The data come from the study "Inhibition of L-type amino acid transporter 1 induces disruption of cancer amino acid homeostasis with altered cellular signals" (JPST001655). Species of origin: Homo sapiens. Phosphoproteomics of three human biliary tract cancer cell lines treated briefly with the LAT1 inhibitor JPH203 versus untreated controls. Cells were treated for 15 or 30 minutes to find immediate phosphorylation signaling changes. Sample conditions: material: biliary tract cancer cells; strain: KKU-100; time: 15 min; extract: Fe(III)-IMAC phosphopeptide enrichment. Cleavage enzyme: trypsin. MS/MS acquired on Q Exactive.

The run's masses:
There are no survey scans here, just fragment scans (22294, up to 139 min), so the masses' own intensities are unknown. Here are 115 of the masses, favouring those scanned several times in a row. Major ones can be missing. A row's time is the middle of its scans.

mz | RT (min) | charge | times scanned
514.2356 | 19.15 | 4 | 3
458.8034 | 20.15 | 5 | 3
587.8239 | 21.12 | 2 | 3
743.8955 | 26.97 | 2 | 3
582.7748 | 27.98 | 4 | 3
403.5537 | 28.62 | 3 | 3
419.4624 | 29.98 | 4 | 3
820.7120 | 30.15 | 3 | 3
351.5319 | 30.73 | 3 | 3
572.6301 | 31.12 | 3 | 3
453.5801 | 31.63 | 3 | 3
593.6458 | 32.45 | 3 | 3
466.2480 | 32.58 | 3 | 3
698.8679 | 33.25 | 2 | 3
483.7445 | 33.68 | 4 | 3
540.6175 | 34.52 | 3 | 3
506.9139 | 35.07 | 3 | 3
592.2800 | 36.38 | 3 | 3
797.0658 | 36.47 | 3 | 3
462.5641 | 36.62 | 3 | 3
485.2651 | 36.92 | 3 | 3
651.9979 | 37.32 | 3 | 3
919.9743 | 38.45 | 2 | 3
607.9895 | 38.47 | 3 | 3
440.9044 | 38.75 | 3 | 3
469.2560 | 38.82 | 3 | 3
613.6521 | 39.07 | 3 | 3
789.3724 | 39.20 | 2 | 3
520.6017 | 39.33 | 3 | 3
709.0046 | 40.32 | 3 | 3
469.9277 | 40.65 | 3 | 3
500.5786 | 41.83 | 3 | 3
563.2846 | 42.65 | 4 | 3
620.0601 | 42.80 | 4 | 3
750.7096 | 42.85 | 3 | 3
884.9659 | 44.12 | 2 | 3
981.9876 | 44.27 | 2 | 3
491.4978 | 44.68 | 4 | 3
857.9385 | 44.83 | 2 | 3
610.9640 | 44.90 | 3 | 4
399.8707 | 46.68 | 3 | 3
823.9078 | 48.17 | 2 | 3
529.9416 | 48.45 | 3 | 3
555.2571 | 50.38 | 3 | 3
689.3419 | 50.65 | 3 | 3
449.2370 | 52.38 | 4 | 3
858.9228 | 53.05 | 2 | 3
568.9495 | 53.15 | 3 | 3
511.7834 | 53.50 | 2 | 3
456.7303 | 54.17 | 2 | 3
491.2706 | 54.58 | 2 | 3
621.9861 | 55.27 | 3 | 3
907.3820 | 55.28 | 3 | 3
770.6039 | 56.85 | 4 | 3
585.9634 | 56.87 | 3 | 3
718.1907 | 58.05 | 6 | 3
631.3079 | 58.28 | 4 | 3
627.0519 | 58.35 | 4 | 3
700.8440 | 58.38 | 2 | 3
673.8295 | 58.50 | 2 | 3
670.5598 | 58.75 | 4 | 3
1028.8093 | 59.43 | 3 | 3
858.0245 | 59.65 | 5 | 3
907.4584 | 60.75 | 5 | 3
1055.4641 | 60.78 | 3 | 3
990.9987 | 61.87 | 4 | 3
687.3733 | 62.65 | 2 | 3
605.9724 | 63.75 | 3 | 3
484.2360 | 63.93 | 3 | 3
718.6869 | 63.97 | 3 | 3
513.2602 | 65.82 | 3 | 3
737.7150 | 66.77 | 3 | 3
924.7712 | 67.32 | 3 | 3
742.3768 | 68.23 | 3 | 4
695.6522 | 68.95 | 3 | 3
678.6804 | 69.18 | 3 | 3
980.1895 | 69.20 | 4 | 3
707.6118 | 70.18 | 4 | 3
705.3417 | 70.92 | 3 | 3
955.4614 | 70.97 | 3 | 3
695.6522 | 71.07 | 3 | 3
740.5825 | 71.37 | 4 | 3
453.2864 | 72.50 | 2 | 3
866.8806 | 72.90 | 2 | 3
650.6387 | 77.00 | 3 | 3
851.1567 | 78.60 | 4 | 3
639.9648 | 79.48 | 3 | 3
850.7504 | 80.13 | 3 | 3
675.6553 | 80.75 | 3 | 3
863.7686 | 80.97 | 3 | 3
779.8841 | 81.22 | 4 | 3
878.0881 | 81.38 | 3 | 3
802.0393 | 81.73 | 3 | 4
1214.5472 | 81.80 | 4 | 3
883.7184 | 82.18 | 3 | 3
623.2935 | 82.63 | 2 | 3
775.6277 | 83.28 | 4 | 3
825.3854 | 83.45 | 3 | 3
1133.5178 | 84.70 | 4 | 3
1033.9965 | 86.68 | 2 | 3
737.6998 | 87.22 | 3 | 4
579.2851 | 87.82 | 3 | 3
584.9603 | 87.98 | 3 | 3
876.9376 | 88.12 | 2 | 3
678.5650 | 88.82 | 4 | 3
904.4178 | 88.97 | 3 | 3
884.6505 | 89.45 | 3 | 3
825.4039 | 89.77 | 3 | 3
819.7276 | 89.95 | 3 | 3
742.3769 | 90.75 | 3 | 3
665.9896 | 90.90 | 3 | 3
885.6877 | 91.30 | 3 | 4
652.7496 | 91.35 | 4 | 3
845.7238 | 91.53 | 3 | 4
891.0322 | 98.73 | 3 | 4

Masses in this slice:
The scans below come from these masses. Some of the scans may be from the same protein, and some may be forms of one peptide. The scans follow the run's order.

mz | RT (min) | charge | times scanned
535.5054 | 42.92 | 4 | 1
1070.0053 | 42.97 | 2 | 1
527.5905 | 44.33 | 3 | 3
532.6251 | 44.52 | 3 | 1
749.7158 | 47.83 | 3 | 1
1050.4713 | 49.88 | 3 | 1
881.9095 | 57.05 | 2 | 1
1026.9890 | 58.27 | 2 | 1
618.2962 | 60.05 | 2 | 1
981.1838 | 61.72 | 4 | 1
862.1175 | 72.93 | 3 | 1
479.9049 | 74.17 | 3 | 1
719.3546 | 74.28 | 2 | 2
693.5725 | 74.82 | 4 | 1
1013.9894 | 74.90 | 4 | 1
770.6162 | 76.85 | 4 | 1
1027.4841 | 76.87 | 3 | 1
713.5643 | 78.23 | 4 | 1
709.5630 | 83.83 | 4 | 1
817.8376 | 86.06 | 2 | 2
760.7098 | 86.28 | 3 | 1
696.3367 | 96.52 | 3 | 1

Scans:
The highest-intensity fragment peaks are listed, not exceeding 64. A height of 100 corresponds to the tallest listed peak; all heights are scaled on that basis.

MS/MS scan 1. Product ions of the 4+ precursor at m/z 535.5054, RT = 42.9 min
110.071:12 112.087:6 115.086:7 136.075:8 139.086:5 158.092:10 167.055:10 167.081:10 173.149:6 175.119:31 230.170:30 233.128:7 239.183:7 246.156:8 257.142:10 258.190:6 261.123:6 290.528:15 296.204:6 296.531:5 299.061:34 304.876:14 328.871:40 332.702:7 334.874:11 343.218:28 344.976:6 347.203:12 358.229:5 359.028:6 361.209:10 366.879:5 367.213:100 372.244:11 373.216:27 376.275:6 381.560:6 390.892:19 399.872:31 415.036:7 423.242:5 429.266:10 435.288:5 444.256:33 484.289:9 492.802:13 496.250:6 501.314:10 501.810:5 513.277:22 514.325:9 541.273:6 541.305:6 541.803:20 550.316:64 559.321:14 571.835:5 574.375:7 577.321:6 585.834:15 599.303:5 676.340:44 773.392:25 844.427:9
Possible identities:
#1 [TMT6plex]-RK[TMT6plex]GS[Phospho]DDAPYS[Phospho]PTAR - firm
Source protein: Lysine-specific demethylase PHF2 (PHF2, O75151)
Assignments:
y1+: 175.119
y2+: 246.156
y3+: 347.203
y4+: 444.256
b6++: 599.303
b6+++: 399.872
y1-NH3+: 158.092
y5-H3PO4+: 513.277
y5-H3PO4++: 257.142
y6-H3PO4+: 676.340
y7-H3PO4+: 773.392
y8-H3PO4+: 844.427
b4-H3PO4++: 435.288
b5-H3PO4++: 492.802
b6-H3PO4++: 550.316
b7-H3PO4++: 585.834
immonium R-NH3: 112.087
immonium Y: 136.075
whole tag: 230.170

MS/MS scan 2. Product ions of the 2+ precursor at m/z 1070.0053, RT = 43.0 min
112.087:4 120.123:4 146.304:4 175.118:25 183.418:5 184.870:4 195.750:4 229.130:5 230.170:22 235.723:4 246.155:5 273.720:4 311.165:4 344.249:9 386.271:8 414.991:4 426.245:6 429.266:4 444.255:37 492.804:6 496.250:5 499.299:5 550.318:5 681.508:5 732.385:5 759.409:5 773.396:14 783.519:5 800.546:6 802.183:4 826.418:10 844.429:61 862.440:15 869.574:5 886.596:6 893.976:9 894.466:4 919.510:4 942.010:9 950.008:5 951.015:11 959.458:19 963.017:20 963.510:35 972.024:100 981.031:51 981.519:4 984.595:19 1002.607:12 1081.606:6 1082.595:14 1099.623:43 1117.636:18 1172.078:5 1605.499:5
Same neutral mass as scan 1, at another charge and at about the same time. The peaks in common include that scan's y1+, y2+ and y4+.
Possible identities:
#1 [TMT6plex]-RK[TMT6plex]GS[Phospho]DDAPYS[Phospho]PTAR - firm
Source protein: Lysine-specific demethylase PHF2 (PHF2, O75151)
Assignments:
y1+: 175.118
y2+: 246.155
y4+: 444.255
b1+: 386.271
b3+: 800.546
y2-NH3+: 229.130
y4-H2O+: 426.245
y7-H3PO4+: 773.396
y8-H3PO4+: 844.429
y9-H3PO4+: 959.458
b3-NH3+: 783.519
b4-H3PO4+: 869.574
b5-H3PO4+: 984.595
b6-H3PO4+: 1099.623
immonium R-NH3: 112.087
whole tag: 230.170

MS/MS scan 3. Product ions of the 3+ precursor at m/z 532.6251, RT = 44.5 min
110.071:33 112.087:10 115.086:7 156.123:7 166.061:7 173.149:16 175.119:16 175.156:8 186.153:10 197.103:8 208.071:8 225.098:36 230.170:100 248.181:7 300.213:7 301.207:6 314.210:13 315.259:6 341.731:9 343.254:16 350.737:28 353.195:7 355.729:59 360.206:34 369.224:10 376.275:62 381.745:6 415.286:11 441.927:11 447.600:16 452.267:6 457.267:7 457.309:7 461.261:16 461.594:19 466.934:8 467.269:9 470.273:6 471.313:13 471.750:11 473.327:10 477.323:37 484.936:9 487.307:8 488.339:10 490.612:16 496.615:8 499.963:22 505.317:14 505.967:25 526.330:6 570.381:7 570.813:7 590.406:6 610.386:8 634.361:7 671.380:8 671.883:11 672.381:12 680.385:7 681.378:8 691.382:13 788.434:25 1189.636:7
Possible identities:
#1 [TMT6plex]-LQRT[Phospho]PGEEK[TMT6plex] - firm
Source protein: RNA-binding protein FXR1 (FXR1, P51114)
Assignments:
y1+: 376.275
y2+: 505.317
y3+: 634.361
y4+: 691.382
y5+: 788.434
b1+: 343.254
b2+: 471.313
b3++: 314.210
y2-H2O+: 487.307
b3-NH3+: 610.386
b4-H3PO4++: 355.729
a1+: 315.259
precursor-H3PO4+++: 499.963
immonium R-NH3: 112.087
whole tag: 230.170

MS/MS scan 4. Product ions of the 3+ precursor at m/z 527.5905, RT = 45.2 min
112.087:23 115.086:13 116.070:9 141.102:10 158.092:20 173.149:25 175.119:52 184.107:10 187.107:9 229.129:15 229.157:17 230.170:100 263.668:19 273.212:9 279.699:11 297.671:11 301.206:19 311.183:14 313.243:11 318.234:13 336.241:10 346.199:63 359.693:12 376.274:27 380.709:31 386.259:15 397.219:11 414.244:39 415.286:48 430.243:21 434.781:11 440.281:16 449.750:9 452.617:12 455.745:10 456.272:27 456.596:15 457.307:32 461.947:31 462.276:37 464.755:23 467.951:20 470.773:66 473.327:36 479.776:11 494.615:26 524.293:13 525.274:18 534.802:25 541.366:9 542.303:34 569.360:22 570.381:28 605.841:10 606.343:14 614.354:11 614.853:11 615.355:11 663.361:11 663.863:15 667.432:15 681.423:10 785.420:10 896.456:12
Possible identities:
#1 [TMT6plex]-RAS[Phospho]VS[Phospho]QAVFAR - speculative
Source protein: DNA-binding protein SATB2 (SATB2, Q9UPW6), if the peptide is right
Assignments:
y1+: 175.119
y6++: 346.199
b2+: 457.307
b2++: 229.157
y1-NH3+: 158.092
y2-NH3+: 229.129
y7-H3PO4++: 380.709
y8-H3PO4++: 430.243
b2-NH3+: 440.281
b3-H3PO4++: 263.668
immonium R-NH3: 112.087
whole tag: 230.170

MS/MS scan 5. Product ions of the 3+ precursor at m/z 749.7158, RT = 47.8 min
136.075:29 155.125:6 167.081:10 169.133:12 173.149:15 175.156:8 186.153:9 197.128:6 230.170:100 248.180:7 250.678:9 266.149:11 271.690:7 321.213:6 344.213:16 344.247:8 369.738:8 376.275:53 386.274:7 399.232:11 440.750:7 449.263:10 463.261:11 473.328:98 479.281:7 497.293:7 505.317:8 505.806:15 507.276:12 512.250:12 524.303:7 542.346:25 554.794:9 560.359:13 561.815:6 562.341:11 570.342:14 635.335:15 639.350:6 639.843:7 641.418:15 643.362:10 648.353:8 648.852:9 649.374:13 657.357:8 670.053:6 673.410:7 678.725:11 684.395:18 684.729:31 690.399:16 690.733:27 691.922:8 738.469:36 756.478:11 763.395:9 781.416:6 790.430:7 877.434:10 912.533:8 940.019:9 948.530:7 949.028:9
Possible identities:
#1 [TMT6plex]-RRS[Phospho]GEQITSSPVS[Phospho]PK[TMT6plex] - fair
#2 [TMT6plex]-RRS[Phospho]GEQITSS[Phospho]PVSPK[TMT6plex] - speculative
Source protein: Inositol hexakisphosphate and diphosphoinositol-pentakisphosphate kinase 2 (PPIP5K2, O43314)
Assignments for the first candidate:
y1+: 376.275
y2+: 473.328
b1+: 386.274
b2++: 271.690
b6++: 512.250
y3-H3PO4+: 542.346
y4-H3PO4+: 641.418
y4-H3PO4++: 321.213
y5-H3PO4+: 738.469
y5-H3PO4++: 369.738
y7-H3PO4+: 912.533
b5-H3PO4++: 399.232
b6-H3PO4++: 463.261
b10-H3PO4++: 657.357
whole tag: 230.170

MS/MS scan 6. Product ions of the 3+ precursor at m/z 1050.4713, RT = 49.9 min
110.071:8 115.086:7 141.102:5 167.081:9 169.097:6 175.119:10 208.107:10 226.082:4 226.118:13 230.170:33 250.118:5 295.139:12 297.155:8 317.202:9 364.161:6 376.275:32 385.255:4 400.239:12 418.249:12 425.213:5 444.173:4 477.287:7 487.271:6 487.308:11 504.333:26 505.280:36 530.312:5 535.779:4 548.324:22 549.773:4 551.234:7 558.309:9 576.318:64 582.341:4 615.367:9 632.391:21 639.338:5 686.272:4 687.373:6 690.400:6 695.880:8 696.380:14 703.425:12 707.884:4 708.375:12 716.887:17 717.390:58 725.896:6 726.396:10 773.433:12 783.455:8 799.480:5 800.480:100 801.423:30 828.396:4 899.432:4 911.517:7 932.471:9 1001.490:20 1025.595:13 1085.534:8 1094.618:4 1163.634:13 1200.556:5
Possible identities:
#1 [TMT6plex]-TS[Phospho]PADHGGSVGSESGGSAVDSVAGEHSVSGR - tentative
#2 [TMT6plex]-T[Phospho]SPADHGGSVGSESGGSAVDSVAGEHSVSGR - speculative
Source protein: E3 ubiquitin-protein ligase UBR4 (UBR4, Q5T4S7), if the peptide is right
Assignments for the first candidate:
y1+: 175.119
y5+: 505.280
y8+: 828.396
y9+: 899.432
y11+: 1085.534
y12+: 1200.556
b2-H3PO4+: 400.239
b9-H2O++: 551.234
immonium H: 110.071
whole tag: 230.170

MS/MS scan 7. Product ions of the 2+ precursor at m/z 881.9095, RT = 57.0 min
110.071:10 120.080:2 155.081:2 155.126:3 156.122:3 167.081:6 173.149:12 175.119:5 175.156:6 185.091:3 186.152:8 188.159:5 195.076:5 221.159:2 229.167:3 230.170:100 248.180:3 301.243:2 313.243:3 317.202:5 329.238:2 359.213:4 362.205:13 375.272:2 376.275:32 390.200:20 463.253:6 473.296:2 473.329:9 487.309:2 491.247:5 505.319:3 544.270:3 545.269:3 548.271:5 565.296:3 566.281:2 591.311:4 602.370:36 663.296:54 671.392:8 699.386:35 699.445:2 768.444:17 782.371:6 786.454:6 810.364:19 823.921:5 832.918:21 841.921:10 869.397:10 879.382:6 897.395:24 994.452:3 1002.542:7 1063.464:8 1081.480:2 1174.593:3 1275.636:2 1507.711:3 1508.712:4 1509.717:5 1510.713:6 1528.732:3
Possible identities:
#1 [TMT6plex]-C[Carbamidomethyl]TGDFSPS[Phospho]PEK[TMT6plex] - firm
Source protein: Protein TASOR 2 (TASOR2, Q5VWN6)
Assignments:
y1+: 376.275
y2+: 505.319
y3+: 602.370
b1+: 390.200
b2+: 491.247
b3+: 548.271
b4+: 663.296
b5+: 810.364
b6+: 897.395
b7+: 994.452
y2-H2O+: 487.309
y4-H3PO4+: 671.392
y5-H3PO4+: 768.444
y7-H3PO4+: 1002.542
y9-H3PO4+: 1174.593
y10-H3PO4+: 1275.636
b6-H2O+: 879.382
b8-H3PO4+: 1063.464
a1+: 362.205
a2+: 463.253
a5+: 782.371
a6+: 869.397
precursor-H3PO4++: 832.918
internal SP-H2O: 167.081
internal SP: 185.091
immonium F: 120.080
whole tag: 230.170

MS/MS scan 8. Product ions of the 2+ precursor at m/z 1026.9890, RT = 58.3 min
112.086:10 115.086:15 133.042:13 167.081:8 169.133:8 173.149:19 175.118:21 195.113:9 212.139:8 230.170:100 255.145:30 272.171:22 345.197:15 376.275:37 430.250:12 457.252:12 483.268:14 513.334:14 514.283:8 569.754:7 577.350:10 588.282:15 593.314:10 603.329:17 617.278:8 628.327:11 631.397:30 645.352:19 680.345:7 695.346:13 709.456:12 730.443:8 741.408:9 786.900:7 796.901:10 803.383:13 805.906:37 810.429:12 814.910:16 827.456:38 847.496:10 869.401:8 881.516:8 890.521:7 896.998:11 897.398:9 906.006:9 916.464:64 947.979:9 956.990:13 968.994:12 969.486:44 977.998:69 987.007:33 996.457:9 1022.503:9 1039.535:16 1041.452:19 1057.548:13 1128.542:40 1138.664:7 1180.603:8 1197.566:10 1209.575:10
Possible identities:
#1 [TMT6plex]-DSGRLS[Phospho]PDLSVC[Carbamidomethyl]GQPR - firm
Source protein: Serine/threonine-protein kinase haspin (HASPIN, Q8TF76)
Assignments:
y1+: 175.118
y2+: 272.171
y4+: 457.252
y5+: 617.278
y7+: 803.383
y8+: 916.464
y10+: 1128.542
b1+: 345.197
b4+: 645.352
y2-NH3+: 255.145
y11-H3PO4+: 1197.566
y15-H3PO4++: 805.906
b4-NH3+: 628.327
b5-NH3+: 741.408
b6-H3PO4+: 827.456
b8-H3PO4+: 1039.535
precursor-H3PO4++: 977.998
immonium R-NH3: 112.086
immonium C(cam): 133.042
whole tag: 230.170

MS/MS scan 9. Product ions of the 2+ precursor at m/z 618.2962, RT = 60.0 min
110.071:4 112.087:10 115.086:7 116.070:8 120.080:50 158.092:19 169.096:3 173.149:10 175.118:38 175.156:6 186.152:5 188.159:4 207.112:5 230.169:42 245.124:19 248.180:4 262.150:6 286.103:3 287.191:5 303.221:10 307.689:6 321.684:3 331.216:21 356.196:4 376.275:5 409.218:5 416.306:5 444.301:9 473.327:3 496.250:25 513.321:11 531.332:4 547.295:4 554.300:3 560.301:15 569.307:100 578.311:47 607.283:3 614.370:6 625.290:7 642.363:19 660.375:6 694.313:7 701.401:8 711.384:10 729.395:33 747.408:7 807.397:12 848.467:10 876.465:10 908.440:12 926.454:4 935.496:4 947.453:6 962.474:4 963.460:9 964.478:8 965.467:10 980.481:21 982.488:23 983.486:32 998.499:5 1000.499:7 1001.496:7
Possible identities:
#1 [TMT6plex]-TLS[Phospho]ESFSR - good
Source protein: Cyclin-dependent kinase 14 (CDK14, O94921)
Assignments:
y1+: 175.118
y2+: 262.150
y3+: 409.218
y4+: 496.250
y5+: 625.290
b1+: 331.216
b2+: 444.301
y1-NH3+: 158.092
y2-NH3+: 245.124
y5-H2O+: 607.283
y6-H3PO4+: 694.313
y7-H3PO4+: 807.397
b3-H3PO4+: 513.321
b4-H3PO4+: 642.363
b5-H3PO4+: 729.395
b6-H3PO4+: 876.465
a1+: 303.221
a2+: 416.306
precursor-H3PO4++: 569.307
immonium R-NH3: 112.087
immonium F: 120.080
whole tag: 230.169

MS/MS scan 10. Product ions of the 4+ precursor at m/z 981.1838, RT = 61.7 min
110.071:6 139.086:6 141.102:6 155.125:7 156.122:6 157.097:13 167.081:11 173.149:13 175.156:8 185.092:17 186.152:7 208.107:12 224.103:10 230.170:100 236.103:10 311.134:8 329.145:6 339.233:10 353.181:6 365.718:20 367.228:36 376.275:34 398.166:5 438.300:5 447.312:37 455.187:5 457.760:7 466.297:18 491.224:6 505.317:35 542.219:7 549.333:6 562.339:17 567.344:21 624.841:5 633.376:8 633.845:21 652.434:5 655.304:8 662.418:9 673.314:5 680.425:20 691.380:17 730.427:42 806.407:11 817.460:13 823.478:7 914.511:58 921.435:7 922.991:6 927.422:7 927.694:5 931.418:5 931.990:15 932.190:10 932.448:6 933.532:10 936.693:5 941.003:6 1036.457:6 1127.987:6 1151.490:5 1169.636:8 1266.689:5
Possible identities:
#1 [TMT6plex]-HVTLPSS[Phospho]PRSNT[Phospho]PMGDK[TMT6plex]DDDDDDDADEK[TMT6plex] with an M+2 precursor - tentative
#2 [TMT6plex]-HVTLPSS[Phospho]PRS[Phospho]NTPMGDK[TMT6plex]DDDDDDDADEK[TMT6plex] with an M+2 precursor - speculative
#3 [TMT6plex]-HVTLPS[Phospho]SPRSNT[Phospho]PMGDK[TMT6plex]DDDDDDDADEK[TMT6plex] with an M+2 precursor - speculative
#4 [TMT6plex]-HVTLPSSPRS[Phospho]NT[Phospho]PMGDK[TMT6plex]DDDDDDDADEK[TMT6plex] with an M+2 precursor - speculative
Source protein: E3 ubiquitin-protein ligase UBR4 (UBR4, Q5T4S7)
Assignments for the first candidate:
y1+: 376.275
y2+: 505.317
y4+: 691.380
y5+: 806.407
y6+: 921.435
y7+: 1036.457
y8+: 1151.490
y12++: 927.422
b1+: 367.228
b2+: 466.297
b3+: 567.344
b4+: 680.425
b3-H2O+: 549.333
b4-H2O+: 662.418
b7-H3PO4+: 933.532
a1+: 339.233
a2+: 438.300
a4+: 652.434
immonium H: 110.071
whole tag: 230.170

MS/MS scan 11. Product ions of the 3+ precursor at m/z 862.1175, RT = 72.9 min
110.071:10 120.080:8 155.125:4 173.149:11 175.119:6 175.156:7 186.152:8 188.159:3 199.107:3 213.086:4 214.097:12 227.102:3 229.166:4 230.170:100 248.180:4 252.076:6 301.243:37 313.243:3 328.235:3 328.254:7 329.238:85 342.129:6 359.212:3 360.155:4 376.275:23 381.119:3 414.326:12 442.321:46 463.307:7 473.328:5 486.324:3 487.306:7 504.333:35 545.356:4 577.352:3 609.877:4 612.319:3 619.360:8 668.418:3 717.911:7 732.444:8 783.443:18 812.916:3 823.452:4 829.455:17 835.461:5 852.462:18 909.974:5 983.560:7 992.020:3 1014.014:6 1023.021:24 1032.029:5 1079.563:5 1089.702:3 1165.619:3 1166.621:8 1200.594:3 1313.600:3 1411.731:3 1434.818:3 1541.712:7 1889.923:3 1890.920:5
Possible identities:
#1 [TMT6plex]-VIPEDAS[Phospho]ESEEK[TMT6plex]LDQK[TMT6plex] - firm
Source protein: Activity-dependent neuroprotector homeobox protein (ADNP, Q9H2P0)
Assignments:
y1+: 376.275
y2+: 504.333
y3+: 619.360
y4+: 732.444
y5+: 1089.702
y5++: 545.356
y6++: 609.877
y8+: 1434.818
y8++: 717.911
b1+: 329.238
b2+: 442.321
b4+: 668.418
b5+: 783.443
y2-H2O+: 486.324
y2-NH3+: 487.306
y11-H3PO4++: 852.462
y12-H3PO4++: 909.974
y14-H3PO4++: 1023.021
y15-H3PO4++: 1079.563
b14-H3PO4++: 992.020
a1+: 301.243
a2+: 414.326
precursor-H3PO4+++: 829.455
internal PE-CO: 199.107
internal PE: 227.102
internal PED: 342.129
whole tag: 230.170

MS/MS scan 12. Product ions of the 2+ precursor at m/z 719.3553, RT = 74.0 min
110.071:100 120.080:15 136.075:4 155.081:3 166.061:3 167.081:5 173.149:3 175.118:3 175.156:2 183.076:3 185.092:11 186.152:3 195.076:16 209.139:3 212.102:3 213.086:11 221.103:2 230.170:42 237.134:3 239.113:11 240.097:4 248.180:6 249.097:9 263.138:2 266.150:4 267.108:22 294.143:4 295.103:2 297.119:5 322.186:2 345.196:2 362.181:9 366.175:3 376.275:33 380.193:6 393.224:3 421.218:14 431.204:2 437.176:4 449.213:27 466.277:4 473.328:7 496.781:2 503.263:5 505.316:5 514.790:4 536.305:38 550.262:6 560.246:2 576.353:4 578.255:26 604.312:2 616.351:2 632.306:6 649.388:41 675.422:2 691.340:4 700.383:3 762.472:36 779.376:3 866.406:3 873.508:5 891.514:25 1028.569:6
Possible identities:
#1 [Acetyl]-S[Phospho]TVHEILC[Carbamidomethyl]K[TMT6plex] - fair
#2 [Acetyl]-ST[Phospho]VHEILC[Carbamidomethyl]K[TMT6plex] - speculative
Source protein: Annexin A2 (ANXA2, P07355) (or a close relative)
Assignments for the first candidate:
y1+: 376.275
y2+: 536.305
y3+: 649.388
y4+: 762.472
y5+: 891.514
y6+: 1028.569
y6++: 514.790
y5-H2O+: 873.508
b2-H3PO4+: 213.086
b4-H3PO4+: 449.213
b5-H3PO4+: 578.255
b6-H3PO4+: 691.340
internal VH-CO: 209.139
internal VH: 237.134
internal HE-CO: 239.113
internal HE-H2O: 249.097
internal HE: 267.108
internal HEI-H2O: 362.181
internal VHE: 366.175
internal HEI: 380.193
immonium H: 110.071
whole tag: 230.170

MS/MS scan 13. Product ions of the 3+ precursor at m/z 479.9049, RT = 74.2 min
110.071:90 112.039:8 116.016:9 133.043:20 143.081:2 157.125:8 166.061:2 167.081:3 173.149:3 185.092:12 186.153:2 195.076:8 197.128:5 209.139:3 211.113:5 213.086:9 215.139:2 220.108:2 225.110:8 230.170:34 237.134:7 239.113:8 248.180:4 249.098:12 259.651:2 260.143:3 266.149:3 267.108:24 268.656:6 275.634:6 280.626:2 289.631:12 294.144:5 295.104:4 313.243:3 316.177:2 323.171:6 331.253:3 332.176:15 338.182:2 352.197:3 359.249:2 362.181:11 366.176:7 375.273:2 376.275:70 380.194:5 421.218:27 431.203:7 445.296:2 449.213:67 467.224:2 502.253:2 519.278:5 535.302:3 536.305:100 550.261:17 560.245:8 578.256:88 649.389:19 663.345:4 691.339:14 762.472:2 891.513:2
Possible identities:
#1 [Acetyl]-S[Phospho]TVHEILC[Carbamidomethyl]K[TMT6plex] - good
#2 [Acetyl]-ST[Phospho]VHEILC[Carbamidomethyl]K[TMT6plex] - speculative
Source protein: Annexin A2 (ANXA2, P07355) (or a close relative)
Assignments for the first candidate:
y1+: 376.275
y2+: 536.305
y2++: 268.656
y3+: 649.389
y4+: 762.472
y5+: 891.513
y1-NH3+: 359.249
y2-NH3+: 519.278
y2-NH3++: 260.143
b2-H3PO4+: 213.086
b4-H3PO4+: 449.213
b4-H3PO4++: 225.110
b5-H3PO4+: 578.256
b5-H3PO4++: 289.631
b6-H3PO4+: 691.339
internal VH-CO: 209.139
internal VH: 237.134
internal HE-CO: 239.113
internal HE-H2O: 249.098
internal HE: 267.108
internal TVH: 338.182
internal HEI-H2O: 362.181
internal VHE: 366.176
internal HEI: 380.194
internal TVHE: 467.224
immonium H: 110.071
immonium C(cam): 133.043
whole tag: 230.170

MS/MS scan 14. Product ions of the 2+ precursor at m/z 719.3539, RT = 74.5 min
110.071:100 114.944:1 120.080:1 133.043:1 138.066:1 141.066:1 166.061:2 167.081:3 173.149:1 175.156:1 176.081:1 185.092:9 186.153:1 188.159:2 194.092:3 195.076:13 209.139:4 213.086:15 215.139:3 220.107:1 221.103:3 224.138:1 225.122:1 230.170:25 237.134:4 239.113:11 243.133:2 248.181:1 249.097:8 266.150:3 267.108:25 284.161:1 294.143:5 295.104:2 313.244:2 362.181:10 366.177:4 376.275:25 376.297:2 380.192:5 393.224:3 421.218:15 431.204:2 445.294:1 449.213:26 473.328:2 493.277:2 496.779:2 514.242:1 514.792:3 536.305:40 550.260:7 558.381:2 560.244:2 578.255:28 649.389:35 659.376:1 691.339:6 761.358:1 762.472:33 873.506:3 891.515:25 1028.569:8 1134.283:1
Same neutral mass as scan 13, at another charge and at about the same time. The peaks in common include scan 13's y1+, y2+, y3+, y4+ and y5+.
Possible identities:
#1 [Acetyl]-S[Phospho]TVHEILC[Carbamidomethyl]K[TMT6plex] - fair
#2 [Acetyl]-ST[Phospho]VHEILC[Carbamidomethyl]K[TMT6plex] - speculative
Source protein: Annexin A2 (ANXA2, P07355) (or a close relative)
Assignments for the first candidate:
y1+: 376.275
y2+: 536.305
y3+: 649.389
y4+: 762.472
y5+: 891.515
y6+: 1028.569
y6++: 514.792
y5-H2O+: 873.506
b2-H3PO4+: 213.086
b4-H3PO4+: 449.213
b5-H3PO4+: 578.255
b6-H3PO4+: 691.339
internal VH-CO: 209.139
internal EI-CO: 215.139
internal EI-H2O: 225.122
internal VH: 237.134
internal HE-CO: 239.113
internal EI: 243.133
internal HE-H2O: 249.097
internal HE: 267.108
internal HEI-H2O: 362.181
internal VHE: 366.177
internal HEI: 380.192
internal HEIL: 493.277
immonium H: 110.071
immonium C(cam): 133.043
whole tag: 230.170

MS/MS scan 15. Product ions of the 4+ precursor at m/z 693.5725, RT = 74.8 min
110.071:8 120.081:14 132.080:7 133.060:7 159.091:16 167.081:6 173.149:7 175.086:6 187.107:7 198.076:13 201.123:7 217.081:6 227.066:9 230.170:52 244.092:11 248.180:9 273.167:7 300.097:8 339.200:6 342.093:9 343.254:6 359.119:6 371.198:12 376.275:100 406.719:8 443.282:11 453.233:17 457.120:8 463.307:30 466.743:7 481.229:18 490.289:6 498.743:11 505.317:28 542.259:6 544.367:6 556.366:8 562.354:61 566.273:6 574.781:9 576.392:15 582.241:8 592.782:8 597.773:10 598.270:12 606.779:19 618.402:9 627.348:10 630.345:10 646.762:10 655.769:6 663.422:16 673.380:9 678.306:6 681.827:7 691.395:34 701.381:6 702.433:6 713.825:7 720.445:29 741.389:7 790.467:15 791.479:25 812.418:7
Possible identities:
#1 [TMT6plex]-LM[Oxidation]HNAS[Phospho]DSEVDQDDVVEWK[TMT6plex] - good
#2 [TMT6plex]-LM[Oxidation]HNASDS[Phospho]EVDQDDVVEWK[TMT6plex] - speculative
Source protein: Activity-dependent neuroprotector homeobox protein (ADNP, Q9H2P0)
Assignments for the first candidate:
y1+: 376.275
y2+: 562.354
y3+: 691.395
y4+: 790.467
b1+: 343.254
b2+: 490.289
b3+: 627.348
b4+: 741.389
b4++: 371.198
b5+: 812.418
b5++: 406.719
b9++: 655.769
y2-NH3++: 273.167
y3-H2O+: 673.380
b7-H3PO4++: 498.743
b8-H3PO4++: 542.259
b8-H2O++: 582.241
b9-H3PO4++: 606.779
b9-H2O++: 646.762
b11-H3PO4++: 713.825
internal SE: 217.081
internal DQ: 244.092
internal DQD: 359.119
immonium H: 110.071
immonium W: 159.091
whole tag: 230.170

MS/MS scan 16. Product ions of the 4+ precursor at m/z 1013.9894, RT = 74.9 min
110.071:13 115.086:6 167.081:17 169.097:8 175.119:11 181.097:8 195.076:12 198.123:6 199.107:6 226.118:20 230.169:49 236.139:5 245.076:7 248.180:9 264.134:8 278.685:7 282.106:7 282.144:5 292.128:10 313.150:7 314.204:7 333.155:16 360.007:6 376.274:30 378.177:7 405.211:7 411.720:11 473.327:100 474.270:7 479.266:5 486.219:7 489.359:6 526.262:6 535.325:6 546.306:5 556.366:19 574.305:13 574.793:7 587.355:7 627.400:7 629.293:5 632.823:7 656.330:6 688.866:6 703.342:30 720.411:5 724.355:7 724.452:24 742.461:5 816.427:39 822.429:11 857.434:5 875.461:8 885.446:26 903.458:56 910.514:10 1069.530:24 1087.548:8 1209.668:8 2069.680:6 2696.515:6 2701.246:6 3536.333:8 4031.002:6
Possible identities:
#1 [TMT6plex]-SQEELSPS[Phospho]PPLLNPSTPQSTESQPTTGEPAT[Phospho]PK[TMT6plex] with an M+2 precursor - tentative
#2 [TMT6plex]-SQEELSPSPPLLNPST[Phospho]PQSTESQPTTGEPAT[Phospho]PK[TMT6plex] with an M+2 precursor - speculative
#3 [TMT6plex]-SQEELSPSPPLLNPSTPQSTES[Phospho]QPTTGEPAT[Phospho]PK[TMT6plex] with an M+2 precursor - speculative
#4 [TMT6plex]-SQEELSPSPPLLNPSTPQS[Phospho]TESQPTTGEPAT[Phospho]PK[TMT6plex] with an M+2 precursor - speculative
Source protein: MSL complex subunit 3 (MSL3, Q8N5Y2), if the peptide is right
Assignments for the first candidate:
y1+: 376.274
y2+: 473.327
y5+: 822.429
y5++: 411.720
b3+: 574.305
b4+: 703.342
b5+: 816.427
b6+: 903.458
y3-H3PO4+: 556.366
y3-H3PO4++: 278.685
y4-H3PO4+: 627.400
y4-H3PO4++: 314.204
y5-H3PO4+: 724.452
y7-H3PO4+: 910.514
y10-H3PO4+: 1209.668
b6-H2O+: 885.446
b8-H3PO4+: 1069.530
a3+: 546.306
a6+: 875.461
internal PA: 169.097
internal TP-H2O: 181.097
internal PQ-CO: 198.123
internal TP: 199.107
internal PQ: 226.118
internal PQS: 313.150
internal PTTGE: 486.219
internal PPLLN: 535.325
whole tag: 230.169

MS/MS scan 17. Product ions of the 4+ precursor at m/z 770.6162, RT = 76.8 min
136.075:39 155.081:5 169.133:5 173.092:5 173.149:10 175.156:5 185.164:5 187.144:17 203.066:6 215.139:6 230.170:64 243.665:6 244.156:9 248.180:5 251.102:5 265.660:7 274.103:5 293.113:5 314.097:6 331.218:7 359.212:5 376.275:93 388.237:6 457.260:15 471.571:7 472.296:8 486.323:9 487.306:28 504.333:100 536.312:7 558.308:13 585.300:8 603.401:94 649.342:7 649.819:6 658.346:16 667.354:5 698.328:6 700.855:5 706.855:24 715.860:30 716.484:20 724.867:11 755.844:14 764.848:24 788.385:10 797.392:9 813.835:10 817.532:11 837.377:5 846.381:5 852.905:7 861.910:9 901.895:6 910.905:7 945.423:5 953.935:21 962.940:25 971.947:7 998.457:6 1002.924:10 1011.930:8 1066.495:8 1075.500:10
Possible identities:
#1 [TMT6plex]-TGS[Phospho]TS[Phospho]SK[TMT6plex]EDDYESDAATIVQK[TMT6plex] - tentative
#2 [TMT6plex]-TGS[Phospho]TSS[Phospho]K[TMT6plex]EDDYESDAATIVQK[TMT6plex] - speculative
#3 [TMT6plex]-TGST[Phospho]S[Phospho]SK[TMT6plex]EDDYESDAATIVQK[TMT6plex] - speculative
Source protein: E3 ubiquitin-protein ligase UBR4 (UBR4, Q5T4S7)
Assignments for the first candidate:
y1+: 376.275
y2+: 504.333
y3+: 603.401
y4+: 716.484
y5+: 817.532
b1+: 331.218
b2+: 388.237
b10++: 813.835
y2-H2O+: 486.323
y2-NH3+: 487.306
y2-NH3++: 244.156
b3-H3PO4+: 457.260
b4-H3PO4+: 558.308
b7-H3PO4++: 585.300
b8-H3PO4++: 649.819
b10-H3PO4++: 764.848
b11-H3PO4++: 846.381
b12-H3PO4++: 910.905
b14-H3PO4++: 1011.930
internal AT-H2O: 155.081
internal AT: 173.092
internal TI-CO: 187.144
internal SD: 203.066
internal TI: 215.139
internal SDA: 274.103
internal YE: 293.113
immonium Y: 136.075
whole tag: 230.170

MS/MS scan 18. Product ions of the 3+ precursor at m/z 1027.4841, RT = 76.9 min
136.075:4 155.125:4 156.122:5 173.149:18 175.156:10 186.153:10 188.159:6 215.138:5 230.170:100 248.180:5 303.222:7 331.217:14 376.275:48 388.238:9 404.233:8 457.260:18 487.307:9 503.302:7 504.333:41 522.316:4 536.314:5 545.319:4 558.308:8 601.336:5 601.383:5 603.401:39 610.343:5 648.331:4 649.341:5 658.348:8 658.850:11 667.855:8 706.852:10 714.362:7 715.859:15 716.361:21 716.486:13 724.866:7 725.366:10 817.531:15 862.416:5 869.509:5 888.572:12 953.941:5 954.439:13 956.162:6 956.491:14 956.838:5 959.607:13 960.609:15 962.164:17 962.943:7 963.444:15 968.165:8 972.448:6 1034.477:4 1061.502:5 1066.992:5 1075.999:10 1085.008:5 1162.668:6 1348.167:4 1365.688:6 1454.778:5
Possible identities:
#1 [TMT6plex]-TGS[Phospho]TSSK[TMT6plex]EDDY[Phospho]ESDAATIVQK[TMT6plex] with an M+1 precursor - tentative
#2 [TMT6plex]-TGS[Phospho]TSSK[TMT6plex]EDDYES[Phospho]DAATIVQK[TMT6plex] with an M+1 precursor - speculative
#3 [TMT6plex]-TGST[Phospho]SSK[TMT6plex]EDDY[Phospho]ESDAATIVQK[TMT6plex] with an M+1 precursor - speculative
#4 [TMT6plex]-TGSTS[Phospho]SK[TMT6plex]EDDY[Phospho]ESDAATIVQK[TMT6plex] with an M+1 precursor - speculative
Source protein: E3 ubiquitin-protein ligase UBR4 (UBR4, Q5T4S7)
Assignments for the first candidate:
y1+: 376.275
y2+: 504.333
y3+: 603.401
y4+: 716.486
y5+: 817.531
y6+: 888.572
y7+: 959.607
b1+: 331.217
b2+: 388.238
y2-NH3+: 487.307
b3-H3PO4+: 457.260
b4-H3PO4+: 558.308
b7-H3PO4++: 545.319
b10-H3PO4++: 724.866
a1+: 303.222
immonium Y: 136.075
whole tag: 230.170
b10-H3PO4++ isotope: 725.366
y7+ isotope: 960.609

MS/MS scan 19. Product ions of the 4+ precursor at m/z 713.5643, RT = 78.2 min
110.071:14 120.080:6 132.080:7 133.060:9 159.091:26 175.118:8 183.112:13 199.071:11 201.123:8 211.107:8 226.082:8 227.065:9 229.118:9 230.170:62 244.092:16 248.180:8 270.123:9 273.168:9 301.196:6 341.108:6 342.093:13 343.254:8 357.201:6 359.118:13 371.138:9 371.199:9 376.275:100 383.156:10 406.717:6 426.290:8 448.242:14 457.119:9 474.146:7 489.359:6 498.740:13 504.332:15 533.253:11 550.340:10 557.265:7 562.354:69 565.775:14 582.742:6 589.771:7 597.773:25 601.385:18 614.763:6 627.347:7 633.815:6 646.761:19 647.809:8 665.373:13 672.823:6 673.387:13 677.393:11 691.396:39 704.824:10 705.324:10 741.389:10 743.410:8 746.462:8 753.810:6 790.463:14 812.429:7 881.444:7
Compared with scan 15, the neutral mass is about 79.97 Da heavier. Recurring here: scan 15's b4+, b4++, b5+, b5++, y1+, y2+, y3+ and y4+.
Possible identities:
#1 [TMT6plex]-LM[Oxidation]HNAS[Phospho]DS[Phospho]EVDQDDVVEWK[TMT6plex] - firm
Source protein: Activity-dependent neuroprotector homeobox protein (ADNP, Q9H2P0)
Assignments:
y1+: 376.275
y2+: 562.354
y3+: 691.396
y4+: 790.463
b1+: 343.254
b3+: 627.347
b4+: 741.389
b4++: 371.199
b5+: 812.429
b5++: 406.717
y2-NH3++: 273.168
y3-H2O+: 673.387
b2-CH4SO+: 426.290
b4-CH4SO+: 677.393
b6-H3PO4+: 881.444
b7-H3PO4++: 498.740
b9-H3PO4++: 646.761
b11-H3PO4++: 753.810
internal EV-CO: 201.123
internal EV-H2O: 211.107
internal EV: 229.118
internal DQ: 244.092
internal DQD: 359.118
internal DQDD: 474.146
immonium H: 110.071
immonium W: 159.091
whole tag: 230.170

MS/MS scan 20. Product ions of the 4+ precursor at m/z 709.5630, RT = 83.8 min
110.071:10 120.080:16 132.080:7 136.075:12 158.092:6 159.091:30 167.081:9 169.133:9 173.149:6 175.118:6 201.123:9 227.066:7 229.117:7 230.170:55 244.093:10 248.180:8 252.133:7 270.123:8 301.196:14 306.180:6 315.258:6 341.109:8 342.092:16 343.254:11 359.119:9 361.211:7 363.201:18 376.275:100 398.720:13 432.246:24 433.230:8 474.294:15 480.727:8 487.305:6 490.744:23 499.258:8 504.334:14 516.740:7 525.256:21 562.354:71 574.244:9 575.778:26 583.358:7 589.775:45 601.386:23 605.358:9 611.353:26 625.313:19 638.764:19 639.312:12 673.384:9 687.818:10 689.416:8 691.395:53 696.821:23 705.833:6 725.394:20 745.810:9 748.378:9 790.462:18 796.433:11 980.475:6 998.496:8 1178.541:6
Relative to scan 19, the neutral mass is about 16.01 Da lighter. Recurring here: that scan's b1+, y1+, y2+, y3+ and y4+. Shifted by that mass, divided by the ion's charge: that scan's b3+ to 611.353, b4+ to 725.394, b4++ to 363.201, b5+ to 796.433, b5++ to 398.720.
Possible identities:
#1 [TMT6plex]-LMHNAS[Phospho]DS[Phospho]EVDQDDVVEWK[TMT6plex] - firm
Source protein: Activity-dependent neuroprotector homeobox protein (ADNP, Q9H2P0)
Assignments:
y1+: 376.275
y2+: 562.354
y3+: 691.395
y4+: 790.462
b1+: 343.254
b2+: 474.294
b3+: 611.353
b3++: 306.180
b4+: 725.394
b4++: 363.201
b5+: 796.433
b5++: 398.720
y3-H2O+: 673.384
b6-H3PO4++: 433.230
b7-H3PO4+: 980.475
b7-H3PO4++: 490.744
b8-H3PO4++: 574.244
b9-H3PO4++: 638.764
b11-H3PO4++: 745.810
a1+: 315.258
a3+: 583.358
internal EV-CO: 201.123
internal EV: 229.117
internal DQ: 244.093
internal DQD: 359.119
immonium H: 110.071
immonium W: 159.091
whole tag: 230.170

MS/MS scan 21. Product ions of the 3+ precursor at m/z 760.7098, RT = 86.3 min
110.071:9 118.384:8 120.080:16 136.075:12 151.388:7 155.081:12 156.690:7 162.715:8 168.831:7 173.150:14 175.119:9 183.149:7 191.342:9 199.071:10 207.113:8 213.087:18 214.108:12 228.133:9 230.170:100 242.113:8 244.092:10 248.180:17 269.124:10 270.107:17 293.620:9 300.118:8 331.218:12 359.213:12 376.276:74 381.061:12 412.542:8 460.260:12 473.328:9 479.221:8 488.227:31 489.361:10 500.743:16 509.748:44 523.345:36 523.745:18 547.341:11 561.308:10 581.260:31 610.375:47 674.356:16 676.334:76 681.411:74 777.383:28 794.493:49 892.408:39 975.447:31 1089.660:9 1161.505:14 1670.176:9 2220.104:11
Possible identities:
#1 [TMT6plex]-ETTDTDT[Phospho]ADQVIASFK[TMT6plex] - firm
Source protein: Alpha-actinin-4 (ACTN4, O43707)
Assignments:
y1+: 376.276
y2+: 523.345
y3+: 610.375
y4+: 681.411
y5+: 794.493
b1+: 359.213
b2+: 460.260
b3+: 561.308
b4+: 676.334
b5+: 777.383
b6+: 892.408
b7-H3PO4+: 975.447
b9-H3PO4+: 1161.505
a1+: 331.218
internal QV: 228.133
internal DQ: 244.092
immonium F: 120.080
whole tag: 230.170

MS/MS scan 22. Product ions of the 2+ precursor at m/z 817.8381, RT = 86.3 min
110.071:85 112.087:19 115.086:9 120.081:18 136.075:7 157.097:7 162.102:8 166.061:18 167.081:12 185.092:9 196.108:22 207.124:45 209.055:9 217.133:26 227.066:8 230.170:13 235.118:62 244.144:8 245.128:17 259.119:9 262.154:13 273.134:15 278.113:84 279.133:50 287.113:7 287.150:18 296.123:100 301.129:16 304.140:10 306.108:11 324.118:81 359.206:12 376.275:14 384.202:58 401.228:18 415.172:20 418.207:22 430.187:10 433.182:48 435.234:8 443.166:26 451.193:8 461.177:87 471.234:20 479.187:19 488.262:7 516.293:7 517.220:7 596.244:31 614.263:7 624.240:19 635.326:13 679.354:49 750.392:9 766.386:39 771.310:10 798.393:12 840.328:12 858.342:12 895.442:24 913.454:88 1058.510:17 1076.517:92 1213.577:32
Possible identities: none found

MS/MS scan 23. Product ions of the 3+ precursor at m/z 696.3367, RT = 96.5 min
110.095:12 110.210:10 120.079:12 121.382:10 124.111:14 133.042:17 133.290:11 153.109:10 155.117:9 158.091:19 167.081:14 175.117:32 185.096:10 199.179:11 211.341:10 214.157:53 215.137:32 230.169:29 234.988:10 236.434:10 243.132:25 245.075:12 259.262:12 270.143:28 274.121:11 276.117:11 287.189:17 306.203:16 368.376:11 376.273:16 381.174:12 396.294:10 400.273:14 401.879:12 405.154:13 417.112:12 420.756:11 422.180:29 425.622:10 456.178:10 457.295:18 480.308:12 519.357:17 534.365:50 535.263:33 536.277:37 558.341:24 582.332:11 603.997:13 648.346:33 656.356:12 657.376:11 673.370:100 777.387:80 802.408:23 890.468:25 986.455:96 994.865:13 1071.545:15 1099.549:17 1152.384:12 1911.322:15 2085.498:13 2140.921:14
Possible identities:
#1 [TMT6plex]-GLGTDEDS[Phospho]LIEIIC[Carbamidomethyl]SR - firm
Source protein: Annexin A2 (ANXA2, P07355) (or a close relative)
Assignments:
y1+: 175.117
y3+: 422.180
y4+: 535.263
y5+: 648.346
y6+: 777.387
y7+: 890.468
b1+: 287.189
b2+: 400.273
b3+: 457.295
b4+: 558.341
b5+: 673.370
b6+: 802.408
y1-NH3+: 158.091
y3-NH3+: 405.154
b8-H3PO4+: 986.455
b9-H3PO4+: 1099.549
internal IE-CO: 215.137
internal IE: 243.132
internal DE: 245.075
internal IC[Carbamidomethyl]: 274.121
immonium C(cam): 133.042
whole tag: 230.169

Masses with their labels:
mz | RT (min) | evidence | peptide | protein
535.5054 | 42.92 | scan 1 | [TMT6plex]-RK[TMT6plex]GS[Phospho]DDAPYS[Phospho]PTAR | PHF2
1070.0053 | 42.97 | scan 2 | [TMT6plex]-RK[TMT6plex]GS[Phospho]DDAPYS[Phospho]PTAR | PHF2
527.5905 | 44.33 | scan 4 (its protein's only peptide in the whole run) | [TMT6plex]-RAS[Phospho]VS[Phospho]QAVFAR (only a guess) | SATB2, if the peptide is right (rests on one peptide)
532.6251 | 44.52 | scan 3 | [TMT6plex]-LQRT[Phospho]PGEEK[TMT6plex] | FXR1
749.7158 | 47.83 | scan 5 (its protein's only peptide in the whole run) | [TMT6plex]-RRS[Phospho]GEQITSSPVS[Phospho]PK[TMT6plex] (site uncertain) | PPIP5K2 (rests on one peptide)
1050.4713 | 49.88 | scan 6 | [TMT6plex]-TS[Phospho]PADHGGSVGSESGGSAVDSVAGEHSVSGR (uncertain) | UBR4, if the peptide is right
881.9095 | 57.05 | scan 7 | [TMT6plex]-C[Carbamidomethyl]TGDFSPS[Phospho]PEK[TMT6plex] | TASOR2
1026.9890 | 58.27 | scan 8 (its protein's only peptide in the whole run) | [TMT6plex]-DSGRLS[Phospho]PDLSVC[Carbamidomethyl]GQPR | HASPIN (rests on one peptide)
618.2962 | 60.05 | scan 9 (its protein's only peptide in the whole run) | [TMT6plex]-TLS[Phospho]ESFSR | CDK14 (rests on one peptide)
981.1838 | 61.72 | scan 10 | [TMT6plex]-HVTLPSS[Phospho]PRSNT[Phospho]PMGDK[TMT6plex]DDDDDDDADEK[TMT6plex] with an M+2 precursor (site uncertain) | UBR4
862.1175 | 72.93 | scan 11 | [TMT6plex]-VIPEDAS[Phospho]ESEEK[TMT6plex]LDQK[TMT6plex] | ADNP
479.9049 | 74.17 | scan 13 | [Acetyl]-S[Phospho]TVHEILC[Carbamidomethyl]K[TMT6plex] (site uncertain) | ANXA2 (or a close relative)
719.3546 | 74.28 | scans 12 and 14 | [Acetyl]-S[Phospho]TVHEILC[Carbamidomethyl]K[TMT6plex] (site uncertain) | ANXA2 (or a close relative)
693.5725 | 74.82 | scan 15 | [TMT6plex]-LM[Oxidation]HNAS[Phospho]DSEVDQDDVVEWK[TMT6plex] (site uncertain) | ADNP
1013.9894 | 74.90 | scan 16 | [TMT6plex]-SQEELSPS[Phospho]PPLLNPSTPQSTESQPTTGEPAT[Phospho]PK[TMT6plex] with an M+2 precursor (only a guess) | MSL3, if the peptide is right
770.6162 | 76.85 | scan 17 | [TMT6plex]-TGS[Phospho]TS[Phospho]SK[TMT6plex]EDDYESDAATIVQK[TMT6plex] (site uncertain) | UBR4
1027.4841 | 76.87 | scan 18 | [TMT6plex]-TGS[Phospho]TSSK[TMT6plex]EDDY[Phospho]ESDAATIVQK[TMT6plex] with an M+1 precursor (site uncertain) | UBR4
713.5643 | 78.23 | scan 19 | [TMT6plex]-LM[Oxidation]HNAS[Phospho]DS[Phospho]EVDQDDVVEWK[TMT6plex] | ADNP
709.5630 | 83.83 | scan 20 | [TMT6plex]-LMHNAS[Phospho]DS[Phospho]EVDQDDVVEWK[TMT6plex] | ADNP
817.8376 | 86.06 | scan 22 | not assigned | -
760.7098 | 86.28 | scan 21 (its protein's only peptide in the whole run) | [TMT6plex]-ETTDTDT[Phospho]ADQVIASFK[TMT6plex] | ACTN4 (rests on one peptide)
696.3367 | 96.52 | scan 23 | [TMT6plex]-GLGTDEDS[Phospho]LIEIIC[Carbamidomethyl]SR | ANXA2 (or a close relative)

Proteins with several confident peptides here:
- Scans 10, 17 and 18: 2 peptides of E3 ubiquitin-protein ligase UBR4 (UBR4, Q5T4S7). These scans cover residues 360-380 and 2713-2740 of its 5183 residues. Scan 6 may belong here too.
- Scans 11, 15, 19 and 20: 2 peptides of Activity-dependent neuroprotector homeobox protein (ADNP, Q9H2P0). These scans cover residues 915-930 and 948-966 of its 1102 residues.
- Scans 12, 13, 14 and 23: 2 peptides of Annexin A2 (ANXA2, P07355). These scans cover residues 2-10 and 120-135 of its 339 residues. Each could also come from a close relative.